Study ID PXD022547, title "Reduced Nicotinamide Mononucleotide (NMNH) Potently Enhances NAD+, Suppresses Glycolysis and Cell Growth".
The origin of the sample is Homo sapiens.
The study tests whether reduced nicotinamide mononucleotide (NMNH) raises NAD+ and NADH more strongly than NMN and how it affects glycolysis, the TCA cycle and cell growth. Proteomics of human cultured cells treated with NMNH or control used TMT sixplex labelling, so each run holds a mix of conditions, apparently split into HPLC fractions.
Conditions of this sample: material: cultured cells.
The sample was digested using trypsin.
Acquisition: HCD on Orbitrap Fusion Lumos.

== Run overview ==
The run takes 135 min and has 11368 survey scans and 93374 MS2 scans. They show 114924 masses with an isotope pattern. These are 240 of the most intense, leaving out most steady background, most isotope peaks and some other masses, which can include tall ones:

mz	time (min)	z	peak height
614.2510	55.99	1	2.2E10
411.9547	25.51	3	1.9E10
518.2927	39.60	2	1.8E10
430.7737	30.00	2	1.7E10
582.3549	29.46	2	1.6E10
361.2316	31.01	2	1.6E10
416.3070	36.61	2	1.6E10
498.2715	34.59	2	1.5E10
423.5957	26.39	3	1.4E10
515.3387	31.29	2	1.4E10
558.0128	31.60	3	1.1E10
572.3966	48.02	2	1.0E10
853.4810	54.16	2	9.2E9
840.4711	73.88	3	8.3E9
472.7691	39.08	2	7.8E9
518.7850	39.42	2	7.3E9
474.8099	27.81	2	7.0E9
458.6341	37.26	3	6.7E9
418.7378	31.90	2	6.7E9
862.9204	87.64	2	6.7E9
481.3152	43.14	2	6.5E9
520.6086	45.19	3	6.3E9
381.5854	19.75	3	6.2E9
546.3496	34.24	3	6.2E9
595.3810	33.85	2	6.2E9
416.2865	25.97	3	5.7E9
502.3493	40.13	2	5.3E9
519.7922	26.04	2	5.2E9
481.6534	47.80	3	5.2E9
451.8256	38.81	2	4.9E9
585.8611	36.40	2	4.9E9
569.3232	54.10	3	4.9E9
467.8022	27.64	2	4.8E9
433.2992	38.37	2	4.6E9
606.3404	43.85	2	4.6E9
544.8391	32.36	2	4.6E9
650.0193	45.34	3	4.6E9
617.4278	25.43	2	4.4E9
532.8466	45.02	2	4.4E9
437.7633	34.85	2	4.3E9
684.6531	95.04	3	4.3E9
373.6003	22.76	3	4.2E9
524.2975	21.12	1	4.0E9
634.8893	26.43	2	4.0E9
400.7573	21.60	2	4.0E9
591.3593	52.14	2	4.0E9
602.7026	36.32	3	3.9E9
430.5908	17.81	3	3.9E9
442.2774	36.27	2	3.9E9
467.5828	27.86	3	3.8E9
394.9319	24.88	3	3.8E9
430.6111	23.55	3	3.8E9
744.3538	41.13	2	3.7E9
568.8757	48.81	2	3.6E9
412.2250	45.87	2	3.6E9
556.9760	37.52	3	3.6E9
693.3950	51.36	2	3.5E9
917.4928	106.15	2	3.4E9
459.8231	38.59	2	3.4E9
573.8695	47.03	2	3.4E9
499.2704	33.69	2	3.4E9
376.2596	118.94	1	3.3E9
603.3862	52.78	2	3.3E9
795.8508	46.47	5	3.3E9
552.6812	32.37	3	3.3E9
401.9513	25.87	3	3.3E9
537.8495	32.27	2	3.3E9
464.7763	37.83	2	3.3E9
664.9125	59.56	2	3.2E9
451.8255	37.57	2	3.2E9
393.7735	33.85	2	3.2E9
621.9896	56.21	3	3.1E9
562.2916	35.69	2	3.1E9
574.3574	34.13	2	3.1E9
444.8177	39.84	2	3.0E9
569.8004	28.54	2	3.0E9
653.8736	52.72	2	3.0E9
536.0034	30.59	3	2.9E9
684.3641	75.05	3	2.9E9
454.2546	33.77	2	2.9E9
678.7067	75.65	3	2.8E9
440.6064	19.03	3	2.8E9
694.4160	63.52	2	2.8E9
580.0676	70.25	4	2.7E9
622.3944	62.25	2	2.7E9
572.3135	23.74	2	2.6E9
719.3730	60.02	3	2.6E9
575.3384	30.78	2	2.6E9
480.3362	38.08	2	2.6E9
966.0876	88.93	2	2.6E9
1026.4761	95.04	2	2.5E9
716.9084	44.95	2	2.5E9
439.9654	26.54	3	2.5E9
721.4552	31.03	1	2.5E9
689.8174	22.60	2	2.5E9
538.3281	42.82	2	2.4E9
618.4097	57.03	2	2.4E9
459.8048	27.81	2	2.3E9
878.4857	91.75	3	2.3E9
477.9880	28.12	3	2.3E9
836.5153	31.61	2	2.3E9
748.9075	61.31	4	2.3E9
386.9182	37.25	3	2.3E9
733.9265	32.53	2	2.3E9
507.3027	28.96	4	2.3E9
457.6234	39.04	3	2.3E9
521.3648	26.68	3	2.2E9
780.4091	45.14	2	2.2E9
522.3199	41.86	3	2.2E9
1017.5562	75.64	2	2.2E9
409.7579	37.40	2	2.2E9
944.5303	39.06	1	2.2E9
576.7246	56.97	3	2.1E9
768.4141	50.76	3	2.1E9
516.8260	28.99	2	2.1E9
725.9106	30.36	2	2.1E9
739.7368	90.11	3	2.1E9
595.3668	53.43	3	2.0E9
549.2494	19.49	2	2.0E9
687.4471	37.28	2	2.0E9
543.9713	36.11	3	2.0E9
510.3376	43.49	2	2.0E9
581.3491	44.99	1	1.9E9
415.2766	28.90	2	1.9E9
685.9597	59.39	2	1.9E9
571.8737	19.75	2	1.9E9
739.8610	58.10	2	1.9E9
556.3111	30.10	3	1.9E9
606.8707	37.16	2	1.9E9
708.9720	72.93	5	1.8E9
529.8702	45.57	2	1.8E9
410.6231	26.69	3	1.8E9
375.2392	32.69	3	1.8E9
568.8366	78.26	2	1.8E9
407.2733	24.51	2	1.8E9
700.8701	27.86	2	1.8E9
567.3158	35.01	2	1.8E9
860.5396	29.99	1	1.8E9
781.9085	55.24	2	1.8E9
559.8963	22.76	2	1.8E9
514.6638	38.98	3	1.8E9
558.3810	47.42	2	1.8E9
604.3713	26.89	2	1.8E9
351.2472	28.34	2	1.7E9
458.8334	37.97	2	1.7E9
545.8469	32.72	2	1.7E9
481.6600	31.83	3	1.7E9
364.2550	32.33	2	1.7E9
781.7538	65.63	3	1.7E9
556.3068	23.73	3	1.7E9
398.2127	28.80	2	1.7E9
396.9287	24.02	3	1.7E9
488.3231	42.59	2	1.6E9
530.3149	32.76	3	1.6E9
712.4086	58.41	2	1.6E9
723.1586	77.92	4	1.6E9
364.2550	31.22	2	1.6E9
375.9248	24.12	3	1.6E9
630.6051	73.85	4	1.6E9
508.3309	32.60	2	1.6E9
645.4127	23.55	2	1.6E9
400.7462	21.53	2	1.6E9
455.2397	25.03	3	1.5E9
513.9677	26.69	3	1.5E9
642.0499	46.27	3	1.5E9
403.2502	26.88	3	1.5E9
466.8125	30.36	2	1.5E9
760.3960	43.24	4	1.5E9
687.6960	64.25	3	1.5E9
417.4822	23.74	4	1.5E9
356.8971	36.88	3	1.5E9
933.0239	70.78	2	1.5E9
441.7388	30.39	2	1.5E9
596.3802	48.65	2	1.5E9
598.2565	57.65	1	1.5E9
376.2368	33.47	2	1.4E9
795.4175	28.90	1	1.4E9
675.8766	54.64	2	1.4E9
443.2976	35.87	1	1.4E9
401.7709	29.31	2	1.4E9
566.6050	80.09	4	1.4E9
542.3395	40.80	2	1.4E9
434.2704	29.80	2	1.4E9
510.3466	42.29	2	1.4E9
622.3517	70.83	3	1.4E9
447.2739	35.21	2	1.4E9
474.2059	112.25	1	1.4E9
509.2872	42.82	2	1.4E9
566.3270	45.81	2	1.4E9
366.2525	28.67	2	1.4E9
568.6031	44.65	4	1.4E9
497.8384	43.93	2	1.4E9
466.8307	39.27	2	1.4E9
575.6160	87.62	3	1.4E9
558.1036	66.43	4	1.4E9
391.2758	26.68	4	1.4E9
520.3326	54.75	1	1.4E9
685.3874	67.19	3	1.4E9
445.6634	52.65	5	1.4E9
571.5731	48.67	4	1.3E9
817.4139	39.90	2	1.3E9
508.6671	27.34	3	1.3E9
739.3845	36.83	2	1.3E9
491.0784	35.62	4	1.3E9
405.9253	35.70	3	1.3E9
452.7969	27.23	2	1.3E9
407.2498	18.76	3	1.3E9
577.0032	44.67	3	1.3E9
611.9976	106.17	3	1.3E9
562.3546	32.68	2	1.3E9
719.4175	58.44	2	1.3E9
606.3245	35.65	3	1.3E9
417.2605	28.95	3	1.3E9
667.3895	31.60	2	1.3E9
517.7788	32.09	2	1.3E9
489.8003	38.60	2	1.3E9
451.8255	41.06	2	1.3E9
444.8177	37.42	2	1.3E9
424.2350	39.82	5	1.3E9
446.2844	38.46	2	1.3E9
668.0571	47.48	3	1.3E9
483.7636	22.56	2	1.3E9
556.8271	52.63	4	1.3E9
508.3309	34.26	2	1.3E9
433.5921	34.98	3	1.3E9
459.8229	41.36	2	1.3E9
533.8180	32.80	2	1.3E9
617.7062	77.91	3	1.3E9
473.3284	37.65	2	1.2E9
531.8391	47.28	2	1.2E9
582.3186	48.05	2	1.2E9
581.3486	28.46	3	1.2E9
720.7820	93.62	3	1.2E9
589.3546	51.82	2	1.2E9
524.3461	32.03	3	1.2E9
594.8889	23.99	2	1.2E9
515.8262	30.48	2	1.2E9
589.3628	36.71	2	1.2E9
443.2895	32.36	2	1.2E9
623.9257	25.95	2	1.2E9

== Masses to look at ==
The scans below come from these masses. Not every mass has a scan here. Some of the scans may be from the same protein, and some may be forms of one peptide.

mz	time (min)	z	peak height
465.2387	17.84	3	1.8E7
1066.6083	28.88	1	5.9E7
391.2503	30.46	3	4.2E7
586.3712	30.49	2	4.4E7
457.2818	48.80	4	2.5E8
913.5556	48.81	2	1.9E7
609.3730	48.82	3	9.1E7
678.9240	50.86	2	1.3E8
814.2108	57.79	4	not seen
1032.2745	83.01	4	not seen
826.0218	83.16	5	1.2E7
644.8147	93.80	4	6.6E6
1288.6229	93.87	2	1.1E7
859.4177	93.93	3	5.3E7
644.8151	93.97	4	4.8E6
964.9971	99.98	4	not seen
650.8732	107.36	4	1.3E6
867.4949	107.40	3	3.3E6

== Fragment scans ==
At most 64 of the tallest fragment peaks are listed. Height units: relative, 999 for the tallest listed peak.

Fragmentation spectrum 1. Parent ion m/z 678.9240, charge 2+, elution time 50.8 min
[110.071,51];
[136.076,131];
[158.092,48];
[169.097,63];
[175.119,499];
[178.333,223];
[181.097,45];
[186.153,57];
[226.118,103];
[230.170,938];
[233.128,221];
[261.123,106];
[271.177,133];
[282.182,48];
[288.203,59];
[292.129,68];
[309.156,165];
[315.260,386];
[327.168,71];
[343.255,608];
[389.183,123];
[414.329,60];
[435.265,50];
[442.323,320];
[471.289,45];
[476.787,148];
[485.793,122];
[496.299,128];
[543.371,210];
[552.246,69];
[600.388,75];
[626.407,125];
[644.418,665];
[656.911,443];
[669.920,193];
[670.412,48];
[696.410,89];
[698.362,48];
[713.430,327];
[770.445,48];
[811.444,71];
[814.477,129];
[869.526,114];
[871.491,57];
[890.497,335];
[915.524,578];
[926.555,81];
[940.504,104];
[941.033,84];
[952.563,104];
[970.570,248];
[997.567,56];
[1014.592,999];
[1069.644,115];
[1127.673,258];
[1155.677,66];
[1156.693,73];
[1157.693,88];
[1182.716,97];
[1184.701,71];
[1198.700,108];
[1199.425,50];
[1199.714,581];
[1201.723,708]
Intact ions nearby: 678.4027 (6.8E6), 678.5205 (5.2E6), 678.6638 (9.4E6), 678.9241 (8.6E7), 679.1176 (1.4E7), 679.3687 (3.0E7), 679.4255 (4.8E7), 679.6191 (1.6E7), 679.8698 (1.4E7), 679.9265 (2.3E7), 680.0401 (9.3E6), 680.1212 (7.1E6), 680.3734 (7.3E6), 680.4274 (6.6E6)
First choice: (+229.16)-IVTTPQTVLR (confident, 99%)
From: Large ribosomal subunit protein bL21m (MRPL21, Q7Z2W9)
Fragment assignments: y1-NH3 158.092 | y1 175.119 | internal PQ 226.118 | intact tag 230.170 | y2-NH3 271.177 | y2 288.203 | internal TPQ-H2O 309.156 | a1 315.260 | internal TPQ 327.168 | b1 343.255 | a2 414.329 | b2 442.323 | y4-NH3 471.289 | b3 543.371 | b4-H2O 626.407 | b4 644.418 | p-H2O(2+) 669.920 | p-NH3(2+) 670.412 | y6-NH3 696.410 | y6 713.430 | y7 814.477 | b6 869.526 | y8 915.524 | b7-H2O 952.563 | b7 970.570 | y9-NH3 997.567 | y9 1014.592 | b8 1069.644 | b9 1182.716

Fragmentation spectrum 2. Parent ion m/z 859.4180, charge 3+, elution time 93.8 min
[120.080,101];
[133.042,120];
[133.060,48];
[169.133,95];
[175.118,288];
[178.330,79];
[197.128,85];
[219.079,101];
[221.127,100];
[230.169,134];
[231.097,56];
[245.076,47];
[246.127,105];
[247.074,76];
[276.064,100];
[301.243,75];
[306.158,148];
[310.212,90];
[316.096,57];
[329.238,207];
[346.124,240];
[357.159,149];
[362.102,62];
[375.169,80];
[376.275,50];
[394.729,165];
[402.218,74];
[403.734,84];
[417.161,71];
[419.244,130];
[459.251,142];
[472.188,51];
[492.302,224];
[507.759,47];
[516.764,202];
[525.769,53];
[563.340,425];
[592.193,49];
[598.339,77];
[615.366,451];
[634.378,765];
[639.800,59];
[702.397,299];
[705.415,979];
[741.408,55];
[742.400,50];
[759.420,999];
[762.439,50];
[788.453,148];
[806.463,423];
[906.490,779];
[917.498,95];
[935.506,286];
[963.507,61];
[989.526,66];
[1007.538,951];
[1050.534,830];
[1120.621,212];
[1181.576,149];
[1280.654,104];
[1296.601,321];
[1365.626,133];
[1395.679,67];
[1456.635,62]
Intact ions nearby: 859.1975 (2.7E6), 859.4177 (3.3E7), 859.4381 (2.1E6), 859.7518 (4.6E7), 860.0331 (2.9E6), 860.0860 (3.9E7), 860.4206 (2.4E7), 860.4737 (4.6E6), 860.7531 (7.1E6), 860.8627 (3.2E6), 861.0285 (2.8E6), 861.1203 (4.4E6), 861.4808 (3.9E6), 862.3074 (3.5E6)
First choice: (+229.16)-VYAAATEDMDC(+57.02)LTFGSPVLMR (confident, 99%)
From: Flap endonuclease 1 (FEN1, P39748)
Fragment assignments: immonium F 120.080 | immonium C(cam) 133.042 | internal PV-CO 169.133 | y1 175.118 | internal PV 197.128 | internal DM-CO 219.079 | intact tag 230.169 | internal TE 231.097 | internal ED 245.076 | internal DM 247.074 | internal DC(+57.02) 276.064 | a1 301.243 | y2 306.158 | internal PVL 310.212 | b1 329.238 | internal TED 346.124 | internal C(+57.02)LT-H2O 357.159 | internal DMD 362.102 | internal C(+57.02)LT 375.169 | y3-NH3 402.218 | internal ATED 417.161 | y3 419.244 | b2 492.302 | b3 563.340 | y5-NH3 598.339 | y5 615.366 | b4 634.378 | y6 702.397 | b5 705.415 | y7-H2O 741.408 | y7-NH3 742.400 | y7 759.420 | b6-H2O 788.453 | b6 806.463 | y8 906.490 | b7-H2O 917.498 | b7 935.506 | y9-H2O 989.526 | y9 1007.538 | b8 1050.534 | y10 1120.621 | b9 1181.576 | y11 1280.654 | b10 1296.601 | y12 1395.679 | b11 1456.635

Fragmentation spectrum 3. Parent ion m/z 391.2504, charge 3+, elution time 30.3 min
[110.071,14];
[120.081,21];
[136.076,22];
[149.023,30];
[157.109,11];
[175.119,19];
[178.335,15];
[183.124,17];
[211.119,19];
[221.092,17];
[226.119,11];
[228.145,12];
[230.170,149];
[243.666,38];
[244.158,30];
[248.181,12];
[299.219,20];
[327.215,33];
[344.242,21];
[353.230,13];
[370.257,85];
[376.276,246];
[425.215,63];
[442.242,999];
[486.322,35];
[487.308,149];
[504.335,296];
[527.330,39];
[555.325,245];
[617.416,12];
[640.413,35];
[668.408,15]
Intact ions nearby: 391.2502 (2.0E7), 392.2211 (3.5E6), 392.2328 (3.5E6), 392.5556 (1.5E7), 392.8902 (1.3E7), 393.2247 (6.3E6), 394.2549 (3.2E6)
First choice: RAVDLIQK(+229.16) (confident, 99%)
From: Flap endonuclease 1 (FEN1, P39748)
Fragment assignments: b2-NH3 211.119 | b2 228.145 | intact tag 230.170 | y2-NH3(2+) 244.158 | a3 299.219 | b3 327.215 | y1 376.276 | b4-NH3 425.215 | b4 442.242 | y2-H2O 486.322 | y2-NH3 487.308 | y2 504.335 | a5 527.330 | b5 555.325 | y3 617.416 | a6 640.413 | b6 668.408

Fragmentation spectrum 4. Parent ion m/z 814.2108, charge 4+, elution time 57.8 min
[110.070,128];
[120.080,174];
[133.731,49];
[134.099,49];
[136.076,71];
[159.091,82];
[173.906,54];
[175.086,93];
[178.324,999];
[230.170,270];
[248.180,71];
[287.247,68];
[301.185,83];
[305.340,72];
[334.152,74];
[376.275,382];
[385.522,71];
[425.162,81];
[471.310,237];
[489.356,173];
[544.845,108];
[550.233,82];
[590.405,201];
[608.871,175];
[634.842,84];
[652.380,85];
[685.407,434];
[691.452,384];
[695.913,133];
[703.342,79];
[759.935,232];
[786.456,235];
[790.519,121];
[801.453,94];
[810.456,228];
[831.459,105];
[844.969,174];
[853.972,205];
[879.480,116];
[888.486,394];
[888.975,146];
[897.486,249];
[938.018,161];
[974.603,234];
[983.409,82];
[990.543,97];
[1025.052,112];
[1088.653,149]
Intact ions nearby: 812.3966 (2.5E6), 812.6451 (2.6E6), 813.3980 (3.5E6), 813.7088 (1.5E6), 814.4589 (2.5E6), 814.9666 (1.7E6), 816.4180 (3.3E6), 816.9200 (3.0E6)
First choice: (+229.16)-GK(+229.16)TPVFQSSQTSSVSSVNPSVTTIK(+229.16) (confident, 99%)
From: Golgin subfamily A member 5 (GOLGA5, Q8TBA6)
Fragment assignments: immonium F 120.080 | intact tag 230.170 | y1 376.275 | b5(2+) 471.310 | y2 489.356 | b6(2+) 544.845 | y3 590.405 | b7(2+) 608.871 | b8(2+) 652.380 | y4 691.452 | b9(2+) 695.913 | b10(2+) 759.935 | y5 790.519 | b11-H2O(2+) 801.453 | b11(2+) 810.456 | b12-H2O(2+) 844.969 | b12(2+) 853.972 | b13-H2O(2+) 888.486 | b13-NH3(2+) 888.975 | b13(2+) 897.486 | b14-H2O(2+) 938.018 | y7 974.603 | b15(2+) 990.543 | b16-H2O(2+) 1025.052 | y8 1088.653

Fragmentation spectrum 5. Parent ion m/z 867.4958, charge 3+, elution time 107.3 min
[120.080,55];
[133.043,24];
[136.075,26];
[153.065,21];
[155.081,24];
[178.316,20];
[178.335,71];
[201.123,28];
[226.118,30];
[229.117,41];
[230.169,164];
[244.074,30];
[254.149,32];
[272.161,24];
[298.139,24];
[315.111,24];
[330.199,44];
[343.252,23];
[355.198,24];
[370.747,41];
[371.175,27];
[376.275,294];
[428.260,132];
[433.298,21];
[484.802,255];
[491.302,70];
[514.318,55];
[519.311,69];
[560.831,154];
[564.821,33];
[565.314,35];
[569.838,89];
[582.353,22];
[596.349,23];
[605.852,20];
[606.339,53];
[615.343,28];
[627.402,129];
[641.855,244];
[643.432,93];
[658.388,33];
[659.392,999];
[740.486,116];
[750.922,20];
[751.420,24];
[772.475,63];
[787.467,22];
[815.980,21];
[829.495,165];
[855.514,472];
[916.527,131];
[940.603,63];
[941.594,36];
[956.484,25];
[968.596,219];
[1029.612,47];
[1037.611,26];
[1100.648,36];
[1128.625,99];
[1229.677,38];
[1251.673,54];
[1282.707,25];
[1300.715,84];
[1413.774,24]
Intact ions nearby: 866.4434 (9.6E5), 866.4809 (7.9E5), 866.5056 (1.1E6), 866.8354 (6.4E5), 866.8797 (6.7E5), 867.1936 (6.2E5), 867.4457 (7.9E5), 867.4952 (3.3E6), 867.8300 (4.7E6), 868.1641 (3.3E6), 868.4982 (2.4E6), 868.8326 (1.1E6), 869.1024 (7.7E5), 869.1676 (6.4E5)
First choice: (+229.16)-IGNILDLC(+57.02)TALSALSGIPADK(+229.16) (confident, 99%)
From: Ubiquitin carboxyl-terminal hydrolase 15 (USP15, Q9Y4E8)
Fragment assignments: immonium C(cam) 133.043 | internal LS 201.123 | internal LD 229.117 | intact tag 230.169 | internal ALS-H2O 254.149 | internal ALS 272.161 | y4(2+) 330.199 | b1 343.252 | internal SGIP 355.198 | y1 376.275 | y2 491.302 | b3 514.318 | b4 627.402 | y4 659.392 | b5 740.486 | y5 772.475 | y6 829.495 | b6 855.514 | y7 916.527 | a7 940.603 | b7 968.596 | y8 1029.612 | y9 1100.648 | b8 1128.625 | b9 1229.677 | b10-H2O 1282.707 | b10 1300.715

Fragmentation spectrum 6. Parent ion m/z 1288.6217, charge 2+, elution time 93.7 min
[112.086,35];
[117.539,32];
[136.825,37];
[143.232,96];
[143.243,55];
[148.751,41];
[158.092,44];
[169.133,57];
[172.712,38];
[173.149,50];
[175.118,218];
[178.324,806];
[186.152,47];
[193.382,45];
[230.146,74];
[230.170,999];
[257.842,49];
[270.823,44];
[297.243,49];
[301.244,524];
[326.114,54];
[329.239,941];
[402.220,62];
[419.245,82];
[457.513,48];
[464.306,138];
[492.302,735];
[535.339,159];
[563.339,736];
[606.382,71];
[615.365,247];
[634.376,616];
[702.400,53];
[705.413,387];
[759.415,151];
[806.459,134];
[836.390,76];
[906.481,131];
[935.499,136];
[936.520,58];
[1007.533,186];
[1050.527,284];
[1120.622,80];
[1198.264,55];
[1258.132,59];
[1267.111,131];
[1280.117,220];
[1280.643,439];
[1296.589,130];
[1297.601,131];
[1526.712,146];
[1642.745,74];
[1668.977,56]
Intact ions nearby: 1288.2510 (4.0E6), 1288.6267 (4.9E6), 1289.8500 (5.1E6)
Same neutral mass as scan 2, at another charge and at about the same time. Recurring here: that scan's y3, y5, y6, y7, y8, y9, y10 and y11.
First choice: (+229.16)-VYAAATEDMDC(+57.02)LTFGSPVLMR (confident, 99%)
From: Flap endonuclease 1 (FEN1, P39748)
Fragment assignments: immonium R-NH3 112.086 | y1-NH3 158.092 | y1 175.118 | intact tag 230.170 | a1 301.244 | b1 329.239 | y3-NH3 402.220 | y3 419.245 | a2 464.306 | b2 492.302 | a3 535.339 | b3 563.339 | a4 606.382 | y5 615.365 | b4 634.376 | y6 702.400 | b5 705.413 | y7 759.415 | b6 806.459 | y8 906.481 | b7 935.499 | y9 1007.533 | b8 1050.527 | y10 1120.622 | p-NH3(2+) 1280.117 | y11 1280.643 | b10 1296.589 | b10 M+1 1297.601 | y13 1526.712

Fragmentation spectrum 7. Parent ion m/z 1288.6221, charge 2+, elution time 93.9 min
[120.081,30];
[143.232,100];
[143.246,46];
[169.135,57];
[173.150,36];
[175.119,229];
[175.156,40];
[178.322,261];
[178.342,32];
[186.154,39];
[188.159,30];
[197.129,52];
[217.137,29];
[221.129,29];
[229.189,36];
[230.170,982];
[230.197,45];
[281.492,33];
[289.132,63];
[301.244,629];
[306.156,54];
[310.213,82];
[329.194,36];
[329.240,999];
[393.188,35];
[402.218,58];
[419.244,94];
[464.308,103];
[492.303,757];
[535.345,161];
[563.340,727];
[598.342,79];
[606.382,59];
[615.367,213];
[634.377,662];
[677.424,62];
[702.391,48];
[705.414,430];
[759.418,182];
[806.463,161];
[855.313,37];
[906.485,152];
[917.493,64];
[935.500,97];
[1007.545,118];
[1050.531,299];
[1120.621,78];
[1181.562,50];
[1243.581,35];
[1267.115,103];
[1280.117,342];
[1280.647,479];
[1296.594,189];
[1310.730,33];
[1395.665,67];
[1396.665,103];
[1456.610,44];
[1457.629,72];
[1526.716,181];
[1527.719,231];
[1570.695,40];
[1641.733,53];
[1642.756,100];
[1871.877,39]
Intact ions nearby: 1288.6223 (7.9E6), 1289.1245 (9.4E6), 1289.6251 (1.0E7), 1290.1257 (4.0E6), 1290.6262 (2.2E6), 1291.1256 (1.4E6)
Same precursor as scan 6 and at about the same time. The peaks in common include scan 6's y5, y6, y7, y8, y9, y10, y11 and y13.
First choice: (+229.16)-VYAAATEDMDC(+57.02)LTFGSPVLMR (confident, 99%)
From: Flap endonuclease 1 (FEN1, P39748)
Fragment assignments: immonium F 120.081 | internal PV-CO 169.135 | y1 175.119 | internal PV 197.129 | intact tag 230.170 | y2-NH3 289.132 | a1 301.244 | y2 306.156 | internal PVL 310.213 | b1 329.240 | y3-NH3 402.218 | y3 419.244 | a2 464.308 | b2 492.303 | a3 535.345 | b3 563.340 | y5-NH3 598.342 | a4 606.382 | y5 615.367 | b4 634.377 | y6 702.391 | b5 705.414 | y7 759.418 | b6 806.463 | y8 906.485 | b7-H2O 917.493 | b7 935.500 | y9 1007.545 | b8 1050.531 | y10 1120.621 | b9 1181.562 | p-NH3(2+) 1280.117 | y11 1280.647 | b10 1296.594 | y12 1395.665 | y12 M+1 1396.665 | b11 1456.610 | y13 1526.716 | y13 M+1 1527.719 | y14 1641.733

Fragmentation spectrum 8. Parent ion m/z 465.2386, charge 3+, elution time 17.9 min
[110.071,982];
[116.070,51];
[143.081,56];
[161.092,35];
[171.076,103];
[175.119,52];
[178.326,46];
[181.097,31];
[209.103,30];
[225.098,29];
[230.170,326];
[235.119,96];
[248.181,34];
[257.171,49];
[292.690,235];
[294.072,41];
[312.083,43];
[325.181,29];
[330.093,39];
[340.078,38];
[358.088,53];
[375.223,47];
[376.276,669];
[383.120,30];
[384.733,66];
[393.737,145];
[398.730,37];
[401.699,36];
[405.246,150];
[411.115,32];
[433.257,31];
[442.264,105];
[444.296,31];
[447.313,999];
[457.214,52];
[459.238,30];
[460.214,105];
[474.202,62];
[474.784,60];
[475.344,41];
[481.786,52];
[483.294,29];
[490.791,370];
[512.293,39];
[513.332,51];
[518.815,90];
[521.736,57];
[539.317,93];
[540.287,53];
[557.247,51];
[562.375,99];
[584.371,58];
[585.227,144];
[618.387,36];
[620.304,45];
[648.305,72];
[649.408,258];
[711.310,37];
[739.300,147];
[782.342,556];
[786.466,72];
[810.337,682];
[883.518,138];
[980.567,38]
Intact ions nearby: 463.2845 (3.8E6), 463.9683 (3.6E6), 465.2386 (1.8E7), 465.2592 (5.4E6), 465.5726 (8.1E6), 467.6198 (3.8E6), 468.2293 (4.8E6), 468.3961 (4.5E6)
First choice: STLVC(+57.02)PEC(+57.02)AK(+229.16) (unlikely, 25%) / anything else (likely, 75%)
From: Ubiquitin carboxyl-terminal hydrolase 15 (USP15, Q9Y4E8) (or a close relative), if the peptide is right
Fragment assignments: a2 161.092 | b2-H2O 171.076 | intact tag 230.170 | y1 376.276 | y2 447.313 | p-H2O(3+) 459.238

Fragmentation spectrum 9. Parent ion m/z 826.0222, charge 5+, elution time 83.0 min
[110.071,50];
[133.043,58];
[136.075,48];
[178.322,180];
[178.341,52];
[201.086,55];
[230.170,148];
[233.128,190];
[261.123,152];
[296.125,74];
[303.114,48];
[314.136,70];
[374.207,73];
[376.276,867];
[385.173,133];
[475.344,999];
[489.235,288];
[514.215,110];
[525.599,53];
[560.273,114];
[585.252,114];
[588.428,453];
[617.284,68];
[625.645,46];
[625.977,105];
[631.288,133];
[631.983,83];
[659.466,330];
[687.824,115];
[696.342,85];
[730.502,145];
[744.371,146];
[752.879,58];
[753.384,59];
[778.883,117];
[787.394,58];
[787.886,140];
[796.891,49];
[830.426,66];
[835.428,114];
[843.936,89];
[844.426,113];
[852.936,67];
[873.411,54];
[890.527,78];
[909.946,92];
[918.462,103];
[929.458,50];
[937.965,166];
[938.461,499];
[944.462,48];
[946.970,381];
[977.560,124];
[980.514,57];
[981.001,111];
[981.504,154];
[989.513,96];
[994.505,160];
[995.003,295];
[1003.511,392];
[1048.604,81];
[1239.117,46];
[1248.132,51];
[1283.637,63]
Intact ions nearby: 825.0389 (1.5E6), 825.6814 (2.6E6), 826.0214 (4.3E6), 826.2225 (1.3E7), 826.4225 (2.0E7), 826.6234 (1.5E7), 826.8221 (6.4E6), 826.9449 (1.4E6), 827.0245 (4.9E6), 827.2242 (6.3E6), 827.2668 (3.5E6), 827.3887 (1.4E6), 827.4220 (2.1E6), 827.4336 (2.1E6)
First choice: QHNDEC(+57.02)K(+229.16)HLLSLMGIPYLDAPSEAEASC(+57.02)AALVK(+229.16) (probable, 90%)
From: Flap endonuclease 1 (FEN1, P39748)
Fragment assignments: immonium H 110.071 | immonium C(cam) 133.043 | immonium Y 136.075 | internal EA 201.086 | intact tag 230.170 | internal PY-CO 233.128 | internal PY 261.123 | internal PSE-H2O 296.125 | internal C(+57.02)AA 303.114 | internal PSE 314.136 | internal IPY 374.207 | y1 376.276 | internal APSE 385.173 | y2 475.344 | internal PYLD 489.235 | internal PSEAE 514.215 | internal PYLDA 560.273 | internal PSEAEA 585.252 | y3 588.428 | b8-NH3(2+) 631.288 | y4 659.466 | b9-NH3(2+) 687.824 | b9(2+) 696.342 | y5 730.502 | b10-NH3(2+) 744.371 | b10(2+) 752.879 | b10(2+) M+1 753.384 | b11-H2O(2+) 787.394 | b11-NH3(2+) 787.886 | b12-H2O(2+) 843.936 | b12-NH3(2+) 844.426 | b12(2+) 852.936 | y6 890.527 | b13-NH3(2+) 909.946 | b13(2+) 918.462 | b14-H2O(2+) 937.965 | b14-NH3(2+) 938.461 | b14(2+) 946.970 | y7 977.560 | b15-H2O(2+) 994.505 | b15-NH3(2+) 995.003 | b15(2+) 1003.511 | y8 1048.604 | b19-NH3(2+) 1239.117

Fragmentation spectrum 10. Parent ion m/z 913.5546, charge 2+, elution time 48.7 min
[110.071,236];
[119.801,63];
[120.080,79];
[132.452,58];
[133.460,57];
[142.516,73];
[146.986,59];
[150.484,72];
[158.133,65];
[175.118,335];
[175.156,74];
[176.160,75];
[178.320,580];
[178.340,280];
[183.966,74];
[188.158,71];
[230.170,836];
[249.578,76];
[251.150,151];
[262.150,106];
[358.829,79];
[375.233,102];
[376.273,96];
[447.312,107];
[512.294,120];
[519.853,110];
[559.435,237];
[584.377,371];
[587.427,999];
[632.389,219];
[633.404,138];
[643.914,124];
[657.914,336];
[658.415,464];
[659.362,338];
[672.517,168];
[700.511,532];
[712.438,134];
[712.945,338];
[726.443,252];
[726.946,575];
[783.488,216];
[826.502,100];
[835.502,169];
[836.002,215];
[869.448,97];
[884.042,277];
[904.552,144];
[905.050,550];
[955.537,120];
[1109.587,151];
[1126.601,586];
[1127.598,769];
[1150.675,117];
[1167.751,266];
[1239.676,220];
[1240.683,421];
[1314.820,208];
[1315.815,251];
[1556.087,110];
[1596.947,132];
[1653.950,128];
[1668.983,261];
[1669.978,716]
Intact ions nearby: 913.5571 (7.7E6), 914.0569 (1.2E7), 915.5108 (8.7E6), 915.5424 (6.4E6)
First choice: (+229.16)-K(+229.16)LPIQEFHLSR (confident, 99%)
From: Flap endonuclease 1 (FEN1, P39748)
Fragment assignments: immonium H 110.071 | immonium F 120.080 | y1 175.118 | intact tag 230.170 | internal HL 251.150 | y2 262.150 | y3 375.233 | y4 512.294 | b5(2+) 519.853 | a1 559.435 | b6(2+) 584.377 | b1 587.427 | b7(2+) 657.914 | b7(2+) M+1 658.415 | y5 659.362 | a2 672.517 | b2 700.511 | b8(2+) 726.443 | b10(2+) 826.502 | p-H2O(2+) 904.552 | p-NH3(2+) 905.050 | y9 1126.601 | y9 M+1 1127.598 | b6 1167.751 | y10 1239.676 | b7 1314.820 | b7 M+1 1315.815

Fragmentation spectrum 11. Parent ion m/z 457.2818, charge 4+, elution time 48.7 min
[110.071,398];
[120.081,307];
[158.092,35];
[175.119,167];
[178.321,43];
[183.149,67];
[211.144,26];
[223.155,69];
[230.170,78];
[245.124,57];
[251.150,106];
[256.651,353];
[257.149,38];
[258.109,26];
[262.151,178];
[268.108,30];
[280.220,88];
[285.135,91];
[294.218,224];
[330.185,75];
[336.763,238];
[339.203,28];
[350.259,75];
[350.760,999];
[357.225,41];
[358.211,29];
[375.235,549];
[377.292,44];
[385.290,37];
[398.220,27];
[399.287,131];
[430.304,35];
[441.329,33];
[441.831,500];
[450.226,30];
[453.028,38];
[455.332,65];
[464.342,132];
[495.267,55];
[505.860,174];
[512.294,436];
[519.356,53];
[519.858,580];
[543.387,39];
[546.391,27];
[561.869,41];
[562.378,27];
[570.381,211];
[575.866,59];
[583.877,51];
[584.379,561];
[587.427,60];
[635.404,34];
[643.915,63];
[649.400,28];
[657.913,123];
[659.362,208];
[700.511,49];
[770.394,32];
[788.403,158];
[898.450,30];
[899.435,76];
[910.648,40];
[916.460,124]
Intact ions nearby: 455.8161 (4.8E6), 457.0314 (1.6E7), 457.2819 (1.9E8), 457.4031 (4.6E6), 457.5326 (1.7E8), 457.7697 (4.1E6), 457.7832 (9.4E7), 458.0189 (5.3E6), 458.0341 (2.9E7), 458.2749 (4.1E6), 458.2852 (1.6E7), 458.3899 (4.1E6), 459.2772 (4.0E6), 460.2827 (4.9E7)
Same neutral mass as scan 10, at another charge and at about the same time. Recurring here: that scan's b5(2+), b6(2+), b7(2+), y1, y2, y3, y4 and y5.
First choice: (+229.16)-K(+229.16)LPIQEFHLSR (confident, 99%)
From: Flap endonuclease 1 (FEN1, P39748)
Fragment assignments: immonium H 110.071 | immonium F 120.081 | y1-NH3 158.092 | y1 175.119 | internal LP-CO 183.149 | internal LP 211.144 | internal HL-CO 223.155 | intact tag 230.170 | y2-NH3 245.124 | internal HL 251.150 | y4(2+) 256.651 | internal QE 258.109 | y2 262.151 | internal FH 285.135 | b1(2+) 294.218 | y5(2+) 330.185 | internal PIQ 339.203 | b2(2+) 350.760 | y3-H2O 357.225 | y3-NH3 358.211 | y3 375.235 | internal FHL 398.220 | b3(2+) 399.287 | y7-NH3(2+) 450.226 | p-NH3(4+) 453.028 | y4-NH3 495.267 | y4 512.294 | b5(2+) 519.858 | b6-NH3(2+) 575.866 | b6(2+) 584.379 | b1 587.427 | b7-NH3(2+) 649.400 | b7(2+) 657.913 | y5 659.362 | b2 700.511 | y6-H2O 770.394 | y6 788.403 | y7-H2O 898.450 | y7-NH3 899.435 | b4 910.648 | y7 916.460

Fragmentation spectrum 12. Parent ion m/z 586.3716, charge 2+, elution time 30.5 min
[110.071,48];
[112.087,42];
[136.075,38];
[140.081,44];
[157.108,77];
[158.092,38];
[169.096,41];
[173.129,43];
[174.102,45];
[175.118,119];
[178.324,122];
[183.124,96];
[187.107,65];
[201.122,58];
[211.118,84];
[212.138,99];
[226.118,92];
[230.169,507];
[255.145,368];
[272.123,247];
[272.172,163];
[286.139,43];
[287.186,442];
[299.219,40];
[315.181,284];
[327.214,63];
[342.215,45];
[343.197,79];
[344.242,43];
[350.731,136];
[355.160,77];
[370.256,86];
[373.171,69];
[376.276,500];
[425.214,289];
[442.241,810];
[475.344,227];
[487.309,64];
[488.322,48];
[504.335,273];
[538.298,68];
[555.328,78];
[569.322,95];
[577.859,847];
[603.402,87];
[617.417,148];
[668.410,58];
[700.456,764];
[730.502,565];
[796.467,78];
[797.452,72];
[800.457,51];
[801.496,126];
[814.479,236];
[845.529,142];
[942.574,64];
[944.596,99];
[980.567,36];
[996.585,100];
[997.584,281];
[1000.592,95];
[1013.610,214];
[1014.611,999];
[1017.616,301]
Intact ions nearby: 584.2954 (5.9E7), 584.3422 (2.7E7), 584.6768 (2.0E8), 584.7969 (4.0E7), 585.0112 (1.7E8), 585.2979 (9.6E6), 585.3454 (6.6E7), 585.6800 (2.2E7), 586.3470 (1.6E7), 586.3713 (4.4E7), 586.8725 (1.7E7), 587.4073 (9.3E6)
Same neutral mass as scan 3, at another charge and at about the same time. The peaks in common include that scan's b3, b4, b5, b6, y1, y2 and y3.
First choice: RAVDLIQK(+229.16) (confident, 99%)
From: Flap endonuclease 1 (FEN1, P39748)
Fragment assignments: immonium R-NH3 112.087 | b2-NH3 211.118 | intact tag 230.169 | internal AVD 286.139 | a3 299.219 | b3 327.214 | y1 376.276 | b4-NH3 425.214 | b4 442.241 | y2-NH3 487.309 | y2 504.335 | b5-NH3 538.298 | b5 555.328 | p-NH3(2+) 577.859 | y3 617.417 | b6 668.410 | y4 730.502 | b7 796.467 | y5 845.529 | y6 944.596

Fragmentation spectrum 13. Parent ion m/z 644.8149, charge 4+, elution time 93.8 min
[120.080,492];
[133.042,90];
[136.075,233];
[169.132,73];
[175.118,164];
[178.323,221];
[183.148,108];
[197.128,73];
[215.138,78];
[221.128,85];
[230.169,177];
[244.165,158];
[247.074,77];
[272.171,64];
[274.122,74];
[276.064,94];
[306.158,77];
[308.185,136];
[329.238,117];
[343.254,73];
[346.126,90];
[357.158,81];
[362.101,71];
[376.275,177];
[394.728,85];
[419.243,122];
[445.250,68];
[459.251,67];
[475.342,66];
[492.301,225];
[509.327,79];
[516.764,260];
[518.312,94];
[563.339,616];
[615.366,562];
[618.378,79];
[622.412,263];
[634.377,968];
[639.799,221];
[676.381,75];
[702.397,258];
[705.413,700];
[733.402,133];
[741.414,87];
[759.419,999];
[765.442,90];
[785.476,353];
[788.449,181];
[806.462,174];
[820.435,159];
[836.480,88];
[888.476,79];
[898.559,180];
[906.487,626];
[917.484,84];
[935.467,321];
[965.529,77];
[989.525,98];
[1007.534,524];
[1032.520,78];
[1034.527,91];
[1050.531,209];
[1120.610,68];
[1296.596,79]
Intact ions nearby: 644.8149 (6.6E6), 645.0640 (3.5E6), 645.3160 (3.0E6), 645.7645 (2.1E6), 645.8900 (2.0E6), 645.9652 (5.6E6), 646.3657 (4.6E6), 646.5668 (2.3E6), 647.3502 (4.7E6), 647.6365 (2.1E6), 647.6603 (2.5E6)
The same neutral mass as scan 7, in a different charge state and at about the same time. The peaks in common include scan 7's y2, y3, y5, y6, y7, y8, y9 and y10.
First choice: (+229.16)-VYAAATEDMDC(+57.02)LTFGSPVLMR (confident, 99%)
From: Flap endonuclease 1 (FEN1, P39748)
Fragment assignments: immonium F 120.080 | immonium C(cam) 133.042 | immonium Y 136.075 | internal PV-CO 169.132 | y1 175.118 | internal PV 197.128 | internal LT 215.138 | intact tag 230.169 | internal DM 247.074 | internal C(+57.02)L 274.122 | internal DC(+57.02) 276.064 | y2 306.158 | y5(2+) 308.185 | b1 329.238 | internal TED 346.126 | internal DMD 362.101 | y3 419.243 | b2 492.301 | y4 518.312 | b3 563.339 | y5 615.366 | b4 634.377 | y6 702.397 | b5 705.413 | y7-H2O 741.414 | y7 759.419 | b6-H2O 788.449 | b6 806.462 | y8-H2O 888.476 | y8 906.487 | y9-H2O 989.525 | y9 1007.534 | b8-H2O 1032.520 | b8 1050.531 | y10 1120.610 | b10 1296.596

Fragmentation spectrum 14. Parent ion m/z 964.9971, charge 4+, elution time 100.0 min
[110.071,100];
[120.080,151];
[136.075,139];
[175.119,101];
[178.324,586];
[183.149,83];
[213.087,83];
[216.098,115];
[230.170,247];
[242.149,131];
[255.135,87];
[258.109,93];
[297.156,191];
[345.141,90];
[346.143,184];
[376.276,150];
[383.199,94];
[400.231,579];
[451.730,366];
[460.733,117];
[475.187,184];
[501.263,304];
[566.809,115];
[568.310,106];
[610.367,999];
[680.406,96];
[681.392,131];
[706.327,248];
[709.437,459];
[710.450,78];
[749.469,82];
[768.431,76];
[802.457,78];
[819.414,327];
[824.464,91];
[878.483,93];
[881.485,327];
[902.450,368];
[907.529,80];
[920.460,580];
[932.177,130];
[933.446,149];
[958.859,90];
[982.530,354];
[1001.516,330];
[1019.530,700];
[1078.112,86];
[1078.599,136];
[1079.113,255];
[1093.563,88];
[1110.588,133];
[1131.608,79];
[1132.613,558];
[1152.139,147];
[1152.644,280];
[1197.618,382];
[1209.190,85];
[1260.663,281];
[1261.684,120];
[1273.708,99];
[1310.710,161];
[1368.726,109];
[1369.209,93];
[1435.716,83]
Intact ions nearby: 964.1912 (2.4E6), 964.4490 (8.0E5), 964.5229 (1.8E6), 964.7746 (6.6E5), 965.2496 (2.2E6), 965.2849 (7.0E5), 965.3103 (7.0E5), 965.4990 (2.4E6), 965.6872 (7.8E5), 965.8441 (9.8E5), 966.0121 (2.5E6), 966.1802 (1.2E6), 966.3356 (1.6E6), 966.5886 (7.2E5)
First choice: (+229.16)-SMEELTVIQC(+57.02)TSQELPAQTGLLSQTGDVPLPAGR picked at isotope +1 (probable, 90%)
From: Uncharacterized protein FLJ45252 (Q6ZSR9)
Fragment assignments: y1 175.119 | internal SQ 216.098 | intact tag 230.170 | internal IQ 242.149 | internal QE 258.109 | internal PAQ 297.156 | internal SQE 345.141 | y4 400.231 | internal PAQTGL 568.310 | y6 610.367 | b4 706.327 | y7 709.437 | b5 819.414 | y8 824.464 | y9 881.485 | b6-H2O 902.450 | b6 920.460 | y10 982.530 | b7-H2O 1001.516 | b7 1019.530 | y11-NH3 1093.563 | y11 1110.588 | b8 1132.613 | y12 1197.618 | b9 1260.663 | y13 1310.710

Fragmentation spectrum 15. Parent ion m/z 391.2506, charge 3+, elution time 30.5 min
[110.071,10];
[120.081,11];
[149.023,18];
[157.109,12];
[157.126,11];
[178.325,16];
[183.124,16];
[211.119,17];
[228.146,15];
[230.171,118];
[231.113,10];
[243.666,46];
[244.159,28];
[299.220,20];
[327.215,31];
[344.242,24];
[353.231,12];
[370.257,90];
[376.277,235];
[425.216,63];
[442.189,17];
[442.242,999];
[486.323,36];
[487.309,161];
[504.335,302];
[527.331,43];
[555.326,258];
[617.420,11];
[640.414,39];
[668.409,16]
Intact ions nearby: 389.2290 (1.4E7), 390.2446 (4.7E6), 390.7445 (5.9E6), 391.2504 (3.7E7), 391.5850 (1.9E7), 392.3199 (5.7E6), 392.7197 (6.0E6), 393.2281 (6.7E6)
Same precursor as scan 3 and at about the same time. Shared peaks include scan 3's b2, b3, b4, b5, b6, y1, y2 and y3.
First choice: RAVDLIQK(+229.16) (confident, 99%)
From: Flap endonuclease 1 (FEN1, P39748)
Fragment assignments: b2-NH3 211.119 | b2 228.146 | intact tag 230.171 | y2-NH3(2+) 244.159 | a3 299.220 | b3 327.215 | y1 376.277 | b4-NH3 425.216 | b4 442.242 | y2-H2O 486.323 | y2-NH3 487.309 | y2 504.335 | a5 527.331 | b5 555.326 | y3 617.420 | a6 640.414 | b6 668.409

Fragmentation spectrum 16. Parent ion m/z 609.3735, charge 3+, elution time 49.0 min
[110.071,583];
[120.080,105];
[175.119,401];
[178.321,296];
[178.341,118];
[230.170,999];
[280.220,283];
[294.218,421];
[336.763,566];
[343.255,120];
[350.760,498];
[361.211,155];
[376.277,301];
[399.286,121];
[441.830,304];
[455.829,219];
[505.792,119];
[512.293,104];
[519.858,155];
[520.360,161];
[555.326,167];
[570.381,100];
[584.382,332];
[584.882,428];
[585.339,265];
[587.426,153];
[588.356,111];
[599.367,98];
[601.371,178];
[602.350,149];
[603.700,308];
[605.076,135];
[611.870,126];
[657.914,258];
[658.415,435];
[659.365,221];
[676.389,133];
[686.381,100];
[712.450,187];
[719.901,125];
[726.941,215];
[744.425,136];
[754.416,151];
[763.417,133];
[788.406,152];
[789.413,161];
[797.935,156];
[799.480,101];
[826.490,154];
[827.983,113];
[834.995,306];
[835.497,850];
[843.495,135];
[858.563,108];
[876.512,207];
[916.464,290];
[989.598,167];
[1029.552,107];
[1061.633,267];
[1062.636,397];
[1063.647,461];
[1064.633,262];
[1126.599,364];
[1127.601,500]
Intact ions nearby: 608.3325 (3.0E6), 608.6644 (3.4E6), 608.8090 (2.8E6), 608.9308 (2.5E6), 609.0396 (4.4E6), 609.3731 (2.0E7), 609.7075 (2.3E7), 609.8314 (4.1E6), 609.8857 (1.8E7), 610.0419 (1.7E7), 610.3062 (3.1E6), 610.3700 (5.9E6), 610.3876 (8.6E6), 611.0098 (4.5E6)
Same neutral mass as scan 11, at another charge and at about the same time. Recurring here: scan 11's b5(2+), b6(2+), b7(2+), y1, y4, y5, y6 and y7.
First choice: (+229.16)-K(+229.16)LPIQEFHLSR (confident, 99%)
From: Flap endonuclease 1 (FEN1, P39748)
Fragment assignments: immonium H 110.071 | immonium F 120.080 | y1 175.119 | intact tag 230.170 | b1(2+) 294.218 | b2(2+) 350.760 | b3(2+) 399.286 | b4(2+) 455.829 | y4 512.293 | b5(2+) 519.858 | b5(2+) M+1 520.360 | b6(2+) 584.382 | b6(2+) M+1 584.882 | b1 587.426 | p-NH3(3+) 603.700 | b7(2+) 657.914 | y5 659.365 | y6 788.406 | b10(2+) 826.490 | y7 916.464 | y8 1029.552 | y9 1126.599 | y9 M+1 1127.601

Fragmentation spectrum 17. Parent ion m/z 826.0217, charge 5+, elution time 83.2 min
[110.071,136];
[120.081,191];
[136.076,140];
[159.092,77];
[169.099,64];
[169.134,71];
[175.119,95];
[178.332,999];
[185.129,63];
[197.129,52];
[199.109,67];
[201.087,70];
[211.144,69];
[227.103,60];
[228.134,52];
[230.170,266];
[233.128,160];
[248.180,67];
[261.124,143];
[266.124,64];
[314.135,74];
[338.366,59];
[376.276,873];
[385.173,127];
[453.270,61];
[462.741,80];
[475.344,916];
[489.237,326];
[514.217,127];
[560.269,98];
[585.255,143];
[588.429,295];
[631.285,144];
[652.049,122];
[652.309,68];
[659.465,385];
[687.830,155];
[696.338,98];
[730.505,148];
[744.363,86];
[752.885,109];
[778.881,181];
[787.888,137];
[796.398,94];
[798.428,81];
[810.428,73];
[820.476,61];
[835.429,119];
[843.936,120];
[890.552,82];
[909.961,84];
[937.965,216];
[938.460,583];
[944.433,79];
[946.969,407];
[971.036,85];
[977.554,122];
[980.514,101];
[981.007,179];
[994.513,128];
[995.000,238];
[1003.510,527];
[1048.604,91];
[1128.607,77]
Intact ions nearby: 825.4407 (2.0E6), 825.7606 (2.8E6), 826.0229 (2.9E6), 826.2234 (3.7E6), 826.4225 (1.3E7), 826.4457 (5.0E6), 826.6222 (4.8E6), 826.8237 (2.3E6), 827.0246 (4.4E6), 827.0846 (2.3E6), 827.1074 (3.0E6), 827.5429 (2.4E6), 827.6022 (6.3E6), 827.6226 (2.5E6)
The same precursor as scan 9 and at about the same time. Recurring here: that scan's b14(2+), b15(2+), y1, y2, y3, y4, y5 and y8.
First choice: QHNDEC(+57.02)K(+229.16)HLLSLMGIPYLDAPSEAEASC(+57.02)AALVK(+229.16) (probable, 90%)
From: Flap endonuclease 1 (FEN1, P39748)
Fragment assignments: immonium H 110.071 | immonium Y 136.076 | internal AP 169.099 | internal AL 185.129 | internal EA 201.087 | internal IP 211.144 | intact tag 230.170 | internal PY-CO 233.128 | internal PY 261.124 | b2 266.124 | internal PSE 314.135 | y1 376.276 | internal APSE 385.173 | y2 475.344 | internal PYLD 489.237 | internal PSEAE 514.217 | internal PYLDA 560.269 | internal PSEAEA 585.255 | y3 588.429 | b8-NH3(2+) 631.285 | y4 659.465 | b9-NH3(2+) 687.830 | b9(2+) 696.338 | y5 730.505 | b10-NH3(2+) 744.363 | b10(2+) 752.885 | b11-NH3(2+) 787.888 | b11(2+) 796.398 | b12-H2O(2+) 843.936 | b14-H2O(2+) 937.965 | b14-NH3(2+) 938.460 | b14(2+) 946.969 | b15-H2O(2+) 994.513 | b15-NH3(2+) 995.000 | b15(2+) 1003.510 | y8 1048.604

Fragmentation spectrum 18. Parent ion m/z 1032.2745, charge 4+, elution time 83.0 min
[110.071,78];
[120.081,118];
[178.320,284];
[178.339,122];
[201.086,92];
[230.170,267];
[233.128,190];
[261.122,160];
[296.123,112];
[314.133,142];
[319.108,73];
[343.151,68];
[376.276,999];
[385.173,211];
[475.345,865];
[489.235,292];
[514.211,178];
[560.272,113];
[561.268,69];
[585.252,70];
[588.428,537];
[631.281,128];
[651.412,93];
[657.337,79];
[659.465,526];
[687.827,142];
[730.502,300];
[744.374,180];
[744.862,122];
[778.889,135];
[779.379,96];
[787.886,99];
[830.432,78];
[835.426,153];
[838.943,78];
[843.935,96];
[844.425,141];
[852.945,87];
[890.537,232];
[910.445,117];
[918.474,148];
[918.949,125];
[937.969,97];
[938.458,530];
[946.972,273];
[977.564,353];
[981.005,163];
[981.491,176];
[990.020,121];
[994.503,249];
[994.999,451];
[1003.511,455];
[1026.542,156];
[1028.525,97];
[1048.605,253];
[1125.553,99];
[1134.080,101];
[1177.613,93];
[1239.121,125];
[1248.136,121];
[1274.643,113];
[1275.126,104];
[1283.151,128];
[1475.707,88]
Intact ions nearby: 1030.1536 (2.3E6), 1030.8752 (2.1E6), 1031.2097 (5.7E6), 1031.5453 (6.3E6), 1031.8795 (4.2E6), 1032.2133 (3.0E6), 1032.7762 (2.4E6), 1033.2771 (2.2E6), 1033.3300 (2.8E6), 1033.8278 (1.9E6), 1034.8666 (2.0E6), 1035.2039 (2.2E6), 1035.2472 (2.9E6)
The same neutral mass as scan 17, at another charge and at about the same time. Shared peaks include that scan's b14(2+), b15(2+), y1, y2, y3, y4, y5 and y8.
First choice: QHNDEC(+57.02)K(+229.16)HLLSLMGIPYLDAPSEAEASC(+57.02)AALVK(+229.16) (probable, 90%)
From: Flap endonuclease 1 (FEN1, P39748)
Fragment assignments: immonium H 110.071 | internal EA 201.086 | intact tag 230.170 | internal PY-CO 233.128 | internal PY 261.122 | internal PSE-H2O 296.123 | internal PSE 314.133 | internal ASC(+57.02) 319.108 | y1 376.276 | internal APSE 385.173 | y2 475.345 | internal PYLD 489.235 | internal PSEAE 514.211 | internal PYLDA 560.272 | internal PSEAEA 585.252 | y3 588.428 | b8-NH3(2+) 631.281 | y4 659.465 | b9-NH3(2+) 687.827 | y5 730.502 | b10-NH3(2+) 744.374 | b11-NH3(2+) 787.886 | b12-H2O(2+) 843.935 | b12-NH3(2+) 844.425 | b12(2+) 852.945 | y6 890.537 | b14-H2O(2+) 937.969 | b14-NH3(2+) 938.458 | b14(2+) 946.972 | y7 977.564 | b15-H2O(2+) 994.503 | b15-NH3(2+) 994.999 | b15(2+) 1003.511 | y8 1048.605 | b19-NH3(2+) 1239.121 | b20-NH3(2+) 1274.643 | b20(2+) 1283.151

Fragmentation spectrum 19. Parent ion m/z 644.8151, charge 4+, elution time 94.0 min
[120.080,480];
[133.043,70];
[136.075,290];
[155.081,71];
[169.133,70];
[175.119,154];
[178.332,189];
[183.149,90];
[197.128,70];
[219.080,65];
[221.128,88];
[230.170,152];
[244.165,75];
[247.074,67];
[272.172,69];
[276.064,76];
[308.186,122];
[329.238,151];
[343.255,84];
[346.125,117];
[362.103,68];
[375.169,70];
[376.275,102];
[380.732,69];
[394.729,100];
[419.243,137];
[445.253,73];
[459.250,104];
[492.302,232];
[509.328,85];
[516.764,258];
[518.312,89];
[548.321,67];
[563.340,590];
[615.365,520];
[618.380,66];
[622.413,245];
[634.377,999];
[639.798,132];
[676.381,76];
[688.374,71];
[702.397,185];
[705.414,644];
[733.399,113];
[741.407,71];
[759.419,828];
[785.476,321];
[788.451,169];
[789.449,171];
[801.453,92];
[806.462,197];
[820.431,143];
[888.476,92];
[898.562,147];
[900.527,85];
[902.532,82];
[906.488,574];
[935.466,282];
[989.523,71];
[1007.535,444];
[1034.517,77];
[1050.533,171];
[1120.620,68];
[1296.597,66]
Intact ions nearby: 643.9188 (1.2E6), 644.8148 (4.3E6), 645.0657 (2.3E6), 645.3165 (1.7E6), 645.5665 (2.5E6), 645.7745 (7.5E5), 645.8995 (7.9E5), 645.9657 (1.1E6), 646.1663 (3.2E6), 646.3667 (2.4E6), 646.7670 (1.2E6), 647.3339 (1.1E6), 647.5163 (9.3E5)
Same precursor as scan 13 and at about the same time. Shared peaks include scan 13's y4, y5, y5(2+), y6, y7, y8, y9 and y10.
First choice: (+229.16)-VYAAATEDMDC(+57.02)LTFGSPVLMR (confident, 99%)
From: Flap endonuclease 1 (FEN1, P39748)
Fragment assignments: immonium F 120.080 | immonium C(cam) 133.043 | immonium Y 136.075 | internal PV-CO 169.133 | y1 175.119 | internal PV 197.128 | internal DM-CO 219.080 | intact tag 230.170 | internal DM 247.074 | internal DC(+57.02) 276.064 | y5(2+) 308.186 | b1 329.238 | internal TED 346.125 | internal DMD 362.103 | internal C(+57.02)LT 375.169 | y3 419.243 | b2 492.302 | y4 518.312 | b3 563.340 | y5 615.365 | b4 634.377 | y6 702.397 | b5 705.414 | y7-H2O 741.407 | y7 759.419 | b6-H2O 788.451 | b6-H2O M+1 789.449 | b6 806.462 | y8-H2O 888.476 | y8 906.488 | y9-H2O 989.523 | y9 1007.535 | b8 1050.533 | y10 1120.620 | b10 1296.597

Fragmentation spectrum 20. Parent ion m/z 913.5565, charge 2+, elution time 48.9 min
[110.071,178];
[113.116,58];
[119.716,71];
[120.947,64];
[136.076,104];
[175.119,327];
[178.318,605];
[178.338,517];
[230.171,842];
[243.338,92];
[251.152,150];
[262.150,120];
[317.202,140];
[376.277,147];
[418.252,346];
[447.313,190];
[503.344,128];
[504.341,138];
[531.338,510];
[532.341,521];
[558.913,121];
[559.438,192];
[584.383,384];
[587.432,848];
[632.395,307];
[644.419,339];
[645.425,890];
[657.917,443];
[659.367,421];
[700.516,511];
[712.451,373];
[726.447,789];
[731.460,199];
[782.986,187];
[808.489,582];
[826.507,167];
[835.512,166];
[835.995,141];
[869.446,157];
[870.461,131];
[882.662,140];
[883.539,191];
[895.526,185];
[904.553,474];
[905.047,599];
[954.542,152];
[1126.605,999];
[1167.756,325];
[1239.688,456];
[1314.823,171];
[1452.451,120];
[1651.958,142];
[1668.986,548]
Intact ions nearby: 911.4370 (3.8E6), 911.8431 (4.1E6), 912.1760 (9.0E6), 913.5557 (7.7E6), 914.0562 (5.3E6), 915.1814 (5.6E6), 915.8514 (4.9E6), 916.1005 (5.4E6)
The same neutral mass as scan 16, in a different charge state and at about the same time. The peaks in common include scan 16's b1, b6(2+), b7(2+), b10(2+), y1, y5 and y9.
First choice: (+229.16)-K(+229.16)LPIQEFHLSR (confident, 99%)
From: Flap endonuclease 1 (FEN1, P39748)
Fragment assignments: immonium H 110.071 | y1 175.119 | intact tag 230.171 | internal HL 251.152 | y2 262.150 | a1 559.438 | b6(2+) 584.383 | b1 587.432 | b7(2+) 657.917 | y5 659.367 | b2 700.516 | b8(2+) 726.447 | b9(2+) 782.986 | b10(2+) 826.507 | p-H2O(2+) 904.553 | p-NH3(2+) 905.047 | y9 1126.605 | b6 1167.756 | y10 1239.688 | b7 1314.823

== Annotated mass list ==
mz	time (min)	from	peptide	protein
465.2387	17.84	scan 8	STLVC(+57.02)PEC(+57.02)AK(+229.16) (only a guess)	USP15 (or a close relative), if the peptide is right
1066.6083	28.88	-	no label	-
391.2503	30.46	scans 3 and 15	RAVDLIQK(+229.16)	FEN1
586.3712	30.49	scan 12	RAVDLIQK(+229.16)	FEN1
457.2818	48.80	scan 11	(+229.16)-K(+229.16)LPIQEFHLSR	FEN1
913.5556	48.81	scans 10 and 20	(+229.16)-K(+229.16)LPIQEFHLSR	FEN1
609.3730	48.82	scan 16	(+229.16)-K(+229.16)LPIQEFHLSR	FEN1
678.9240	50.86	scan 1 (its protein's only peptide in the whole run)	(+229.16)-IVTTPQTVLR	MRPL21 (rests on one peptide)
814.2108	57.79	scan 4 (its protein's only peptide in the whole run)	(+229.16)-GK(+229.16)TPVFQSSQTSSVSSVNPSVTTIK(+229.16)	GOLGA5 (rests on one peptide)
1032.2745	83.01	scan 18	QHNDEC(+57.02)K(+229.16)HLLSLMGIPYLDAPSEAEASC(+57.02)AALVK(+229.16)	FEN1
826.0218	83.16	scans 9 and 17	QHNDEC(+57.02)K(+229.16)HLLSLMGIPYLDAPSEAEASC(+57.02)AALVK(+229.16)	FEN1
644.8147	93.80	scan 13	(+229.16)-VYAAATEDMDC(+57.02)LTFGSPVLMR	FEN1
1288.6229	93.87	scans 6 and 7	(+229.16)-VYAAATEDMDC(+57.02)LTFGSPVLMR	FEN1
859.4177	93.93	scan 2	(+229.16)-VYAAATEDMDC(+57.02)LTFGSPVLMR	FEN1
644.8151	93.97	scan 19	(+229.16)-VYAAATEDMDC(+57.02)LTFGSPVLMR	FEN1
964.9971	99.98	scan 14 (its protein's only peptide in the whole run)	(+229.16)-SMEELTVIQC(+57.02)TSQELPAQTGLLSQTGDVPLPAGR picked at isotope +1	Uncharacterized protein FLJ45252 (Q6ZSR9) (rests on one peptide)
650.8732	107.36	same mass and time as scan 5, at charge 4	(+229.16)-IGNILDLC(+57.02)TALSALSGIPADK(+229.16)	USP15
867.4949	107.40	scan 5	(+229.16)-IGNILDLC(+57.02)TALSALSGIPADK(+229.16)	USP15

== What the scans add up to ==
- Scans 2, 3, 6, 7, 9, 10, 11, 12, 13, 15, 16, 17, 18, 19 and 20: 4 peptides of Flap endonuclease 1 (FEN1, P39748). These scans cover residues 136-168, 172-192, 201-211 and 245-252 of its 380 residues.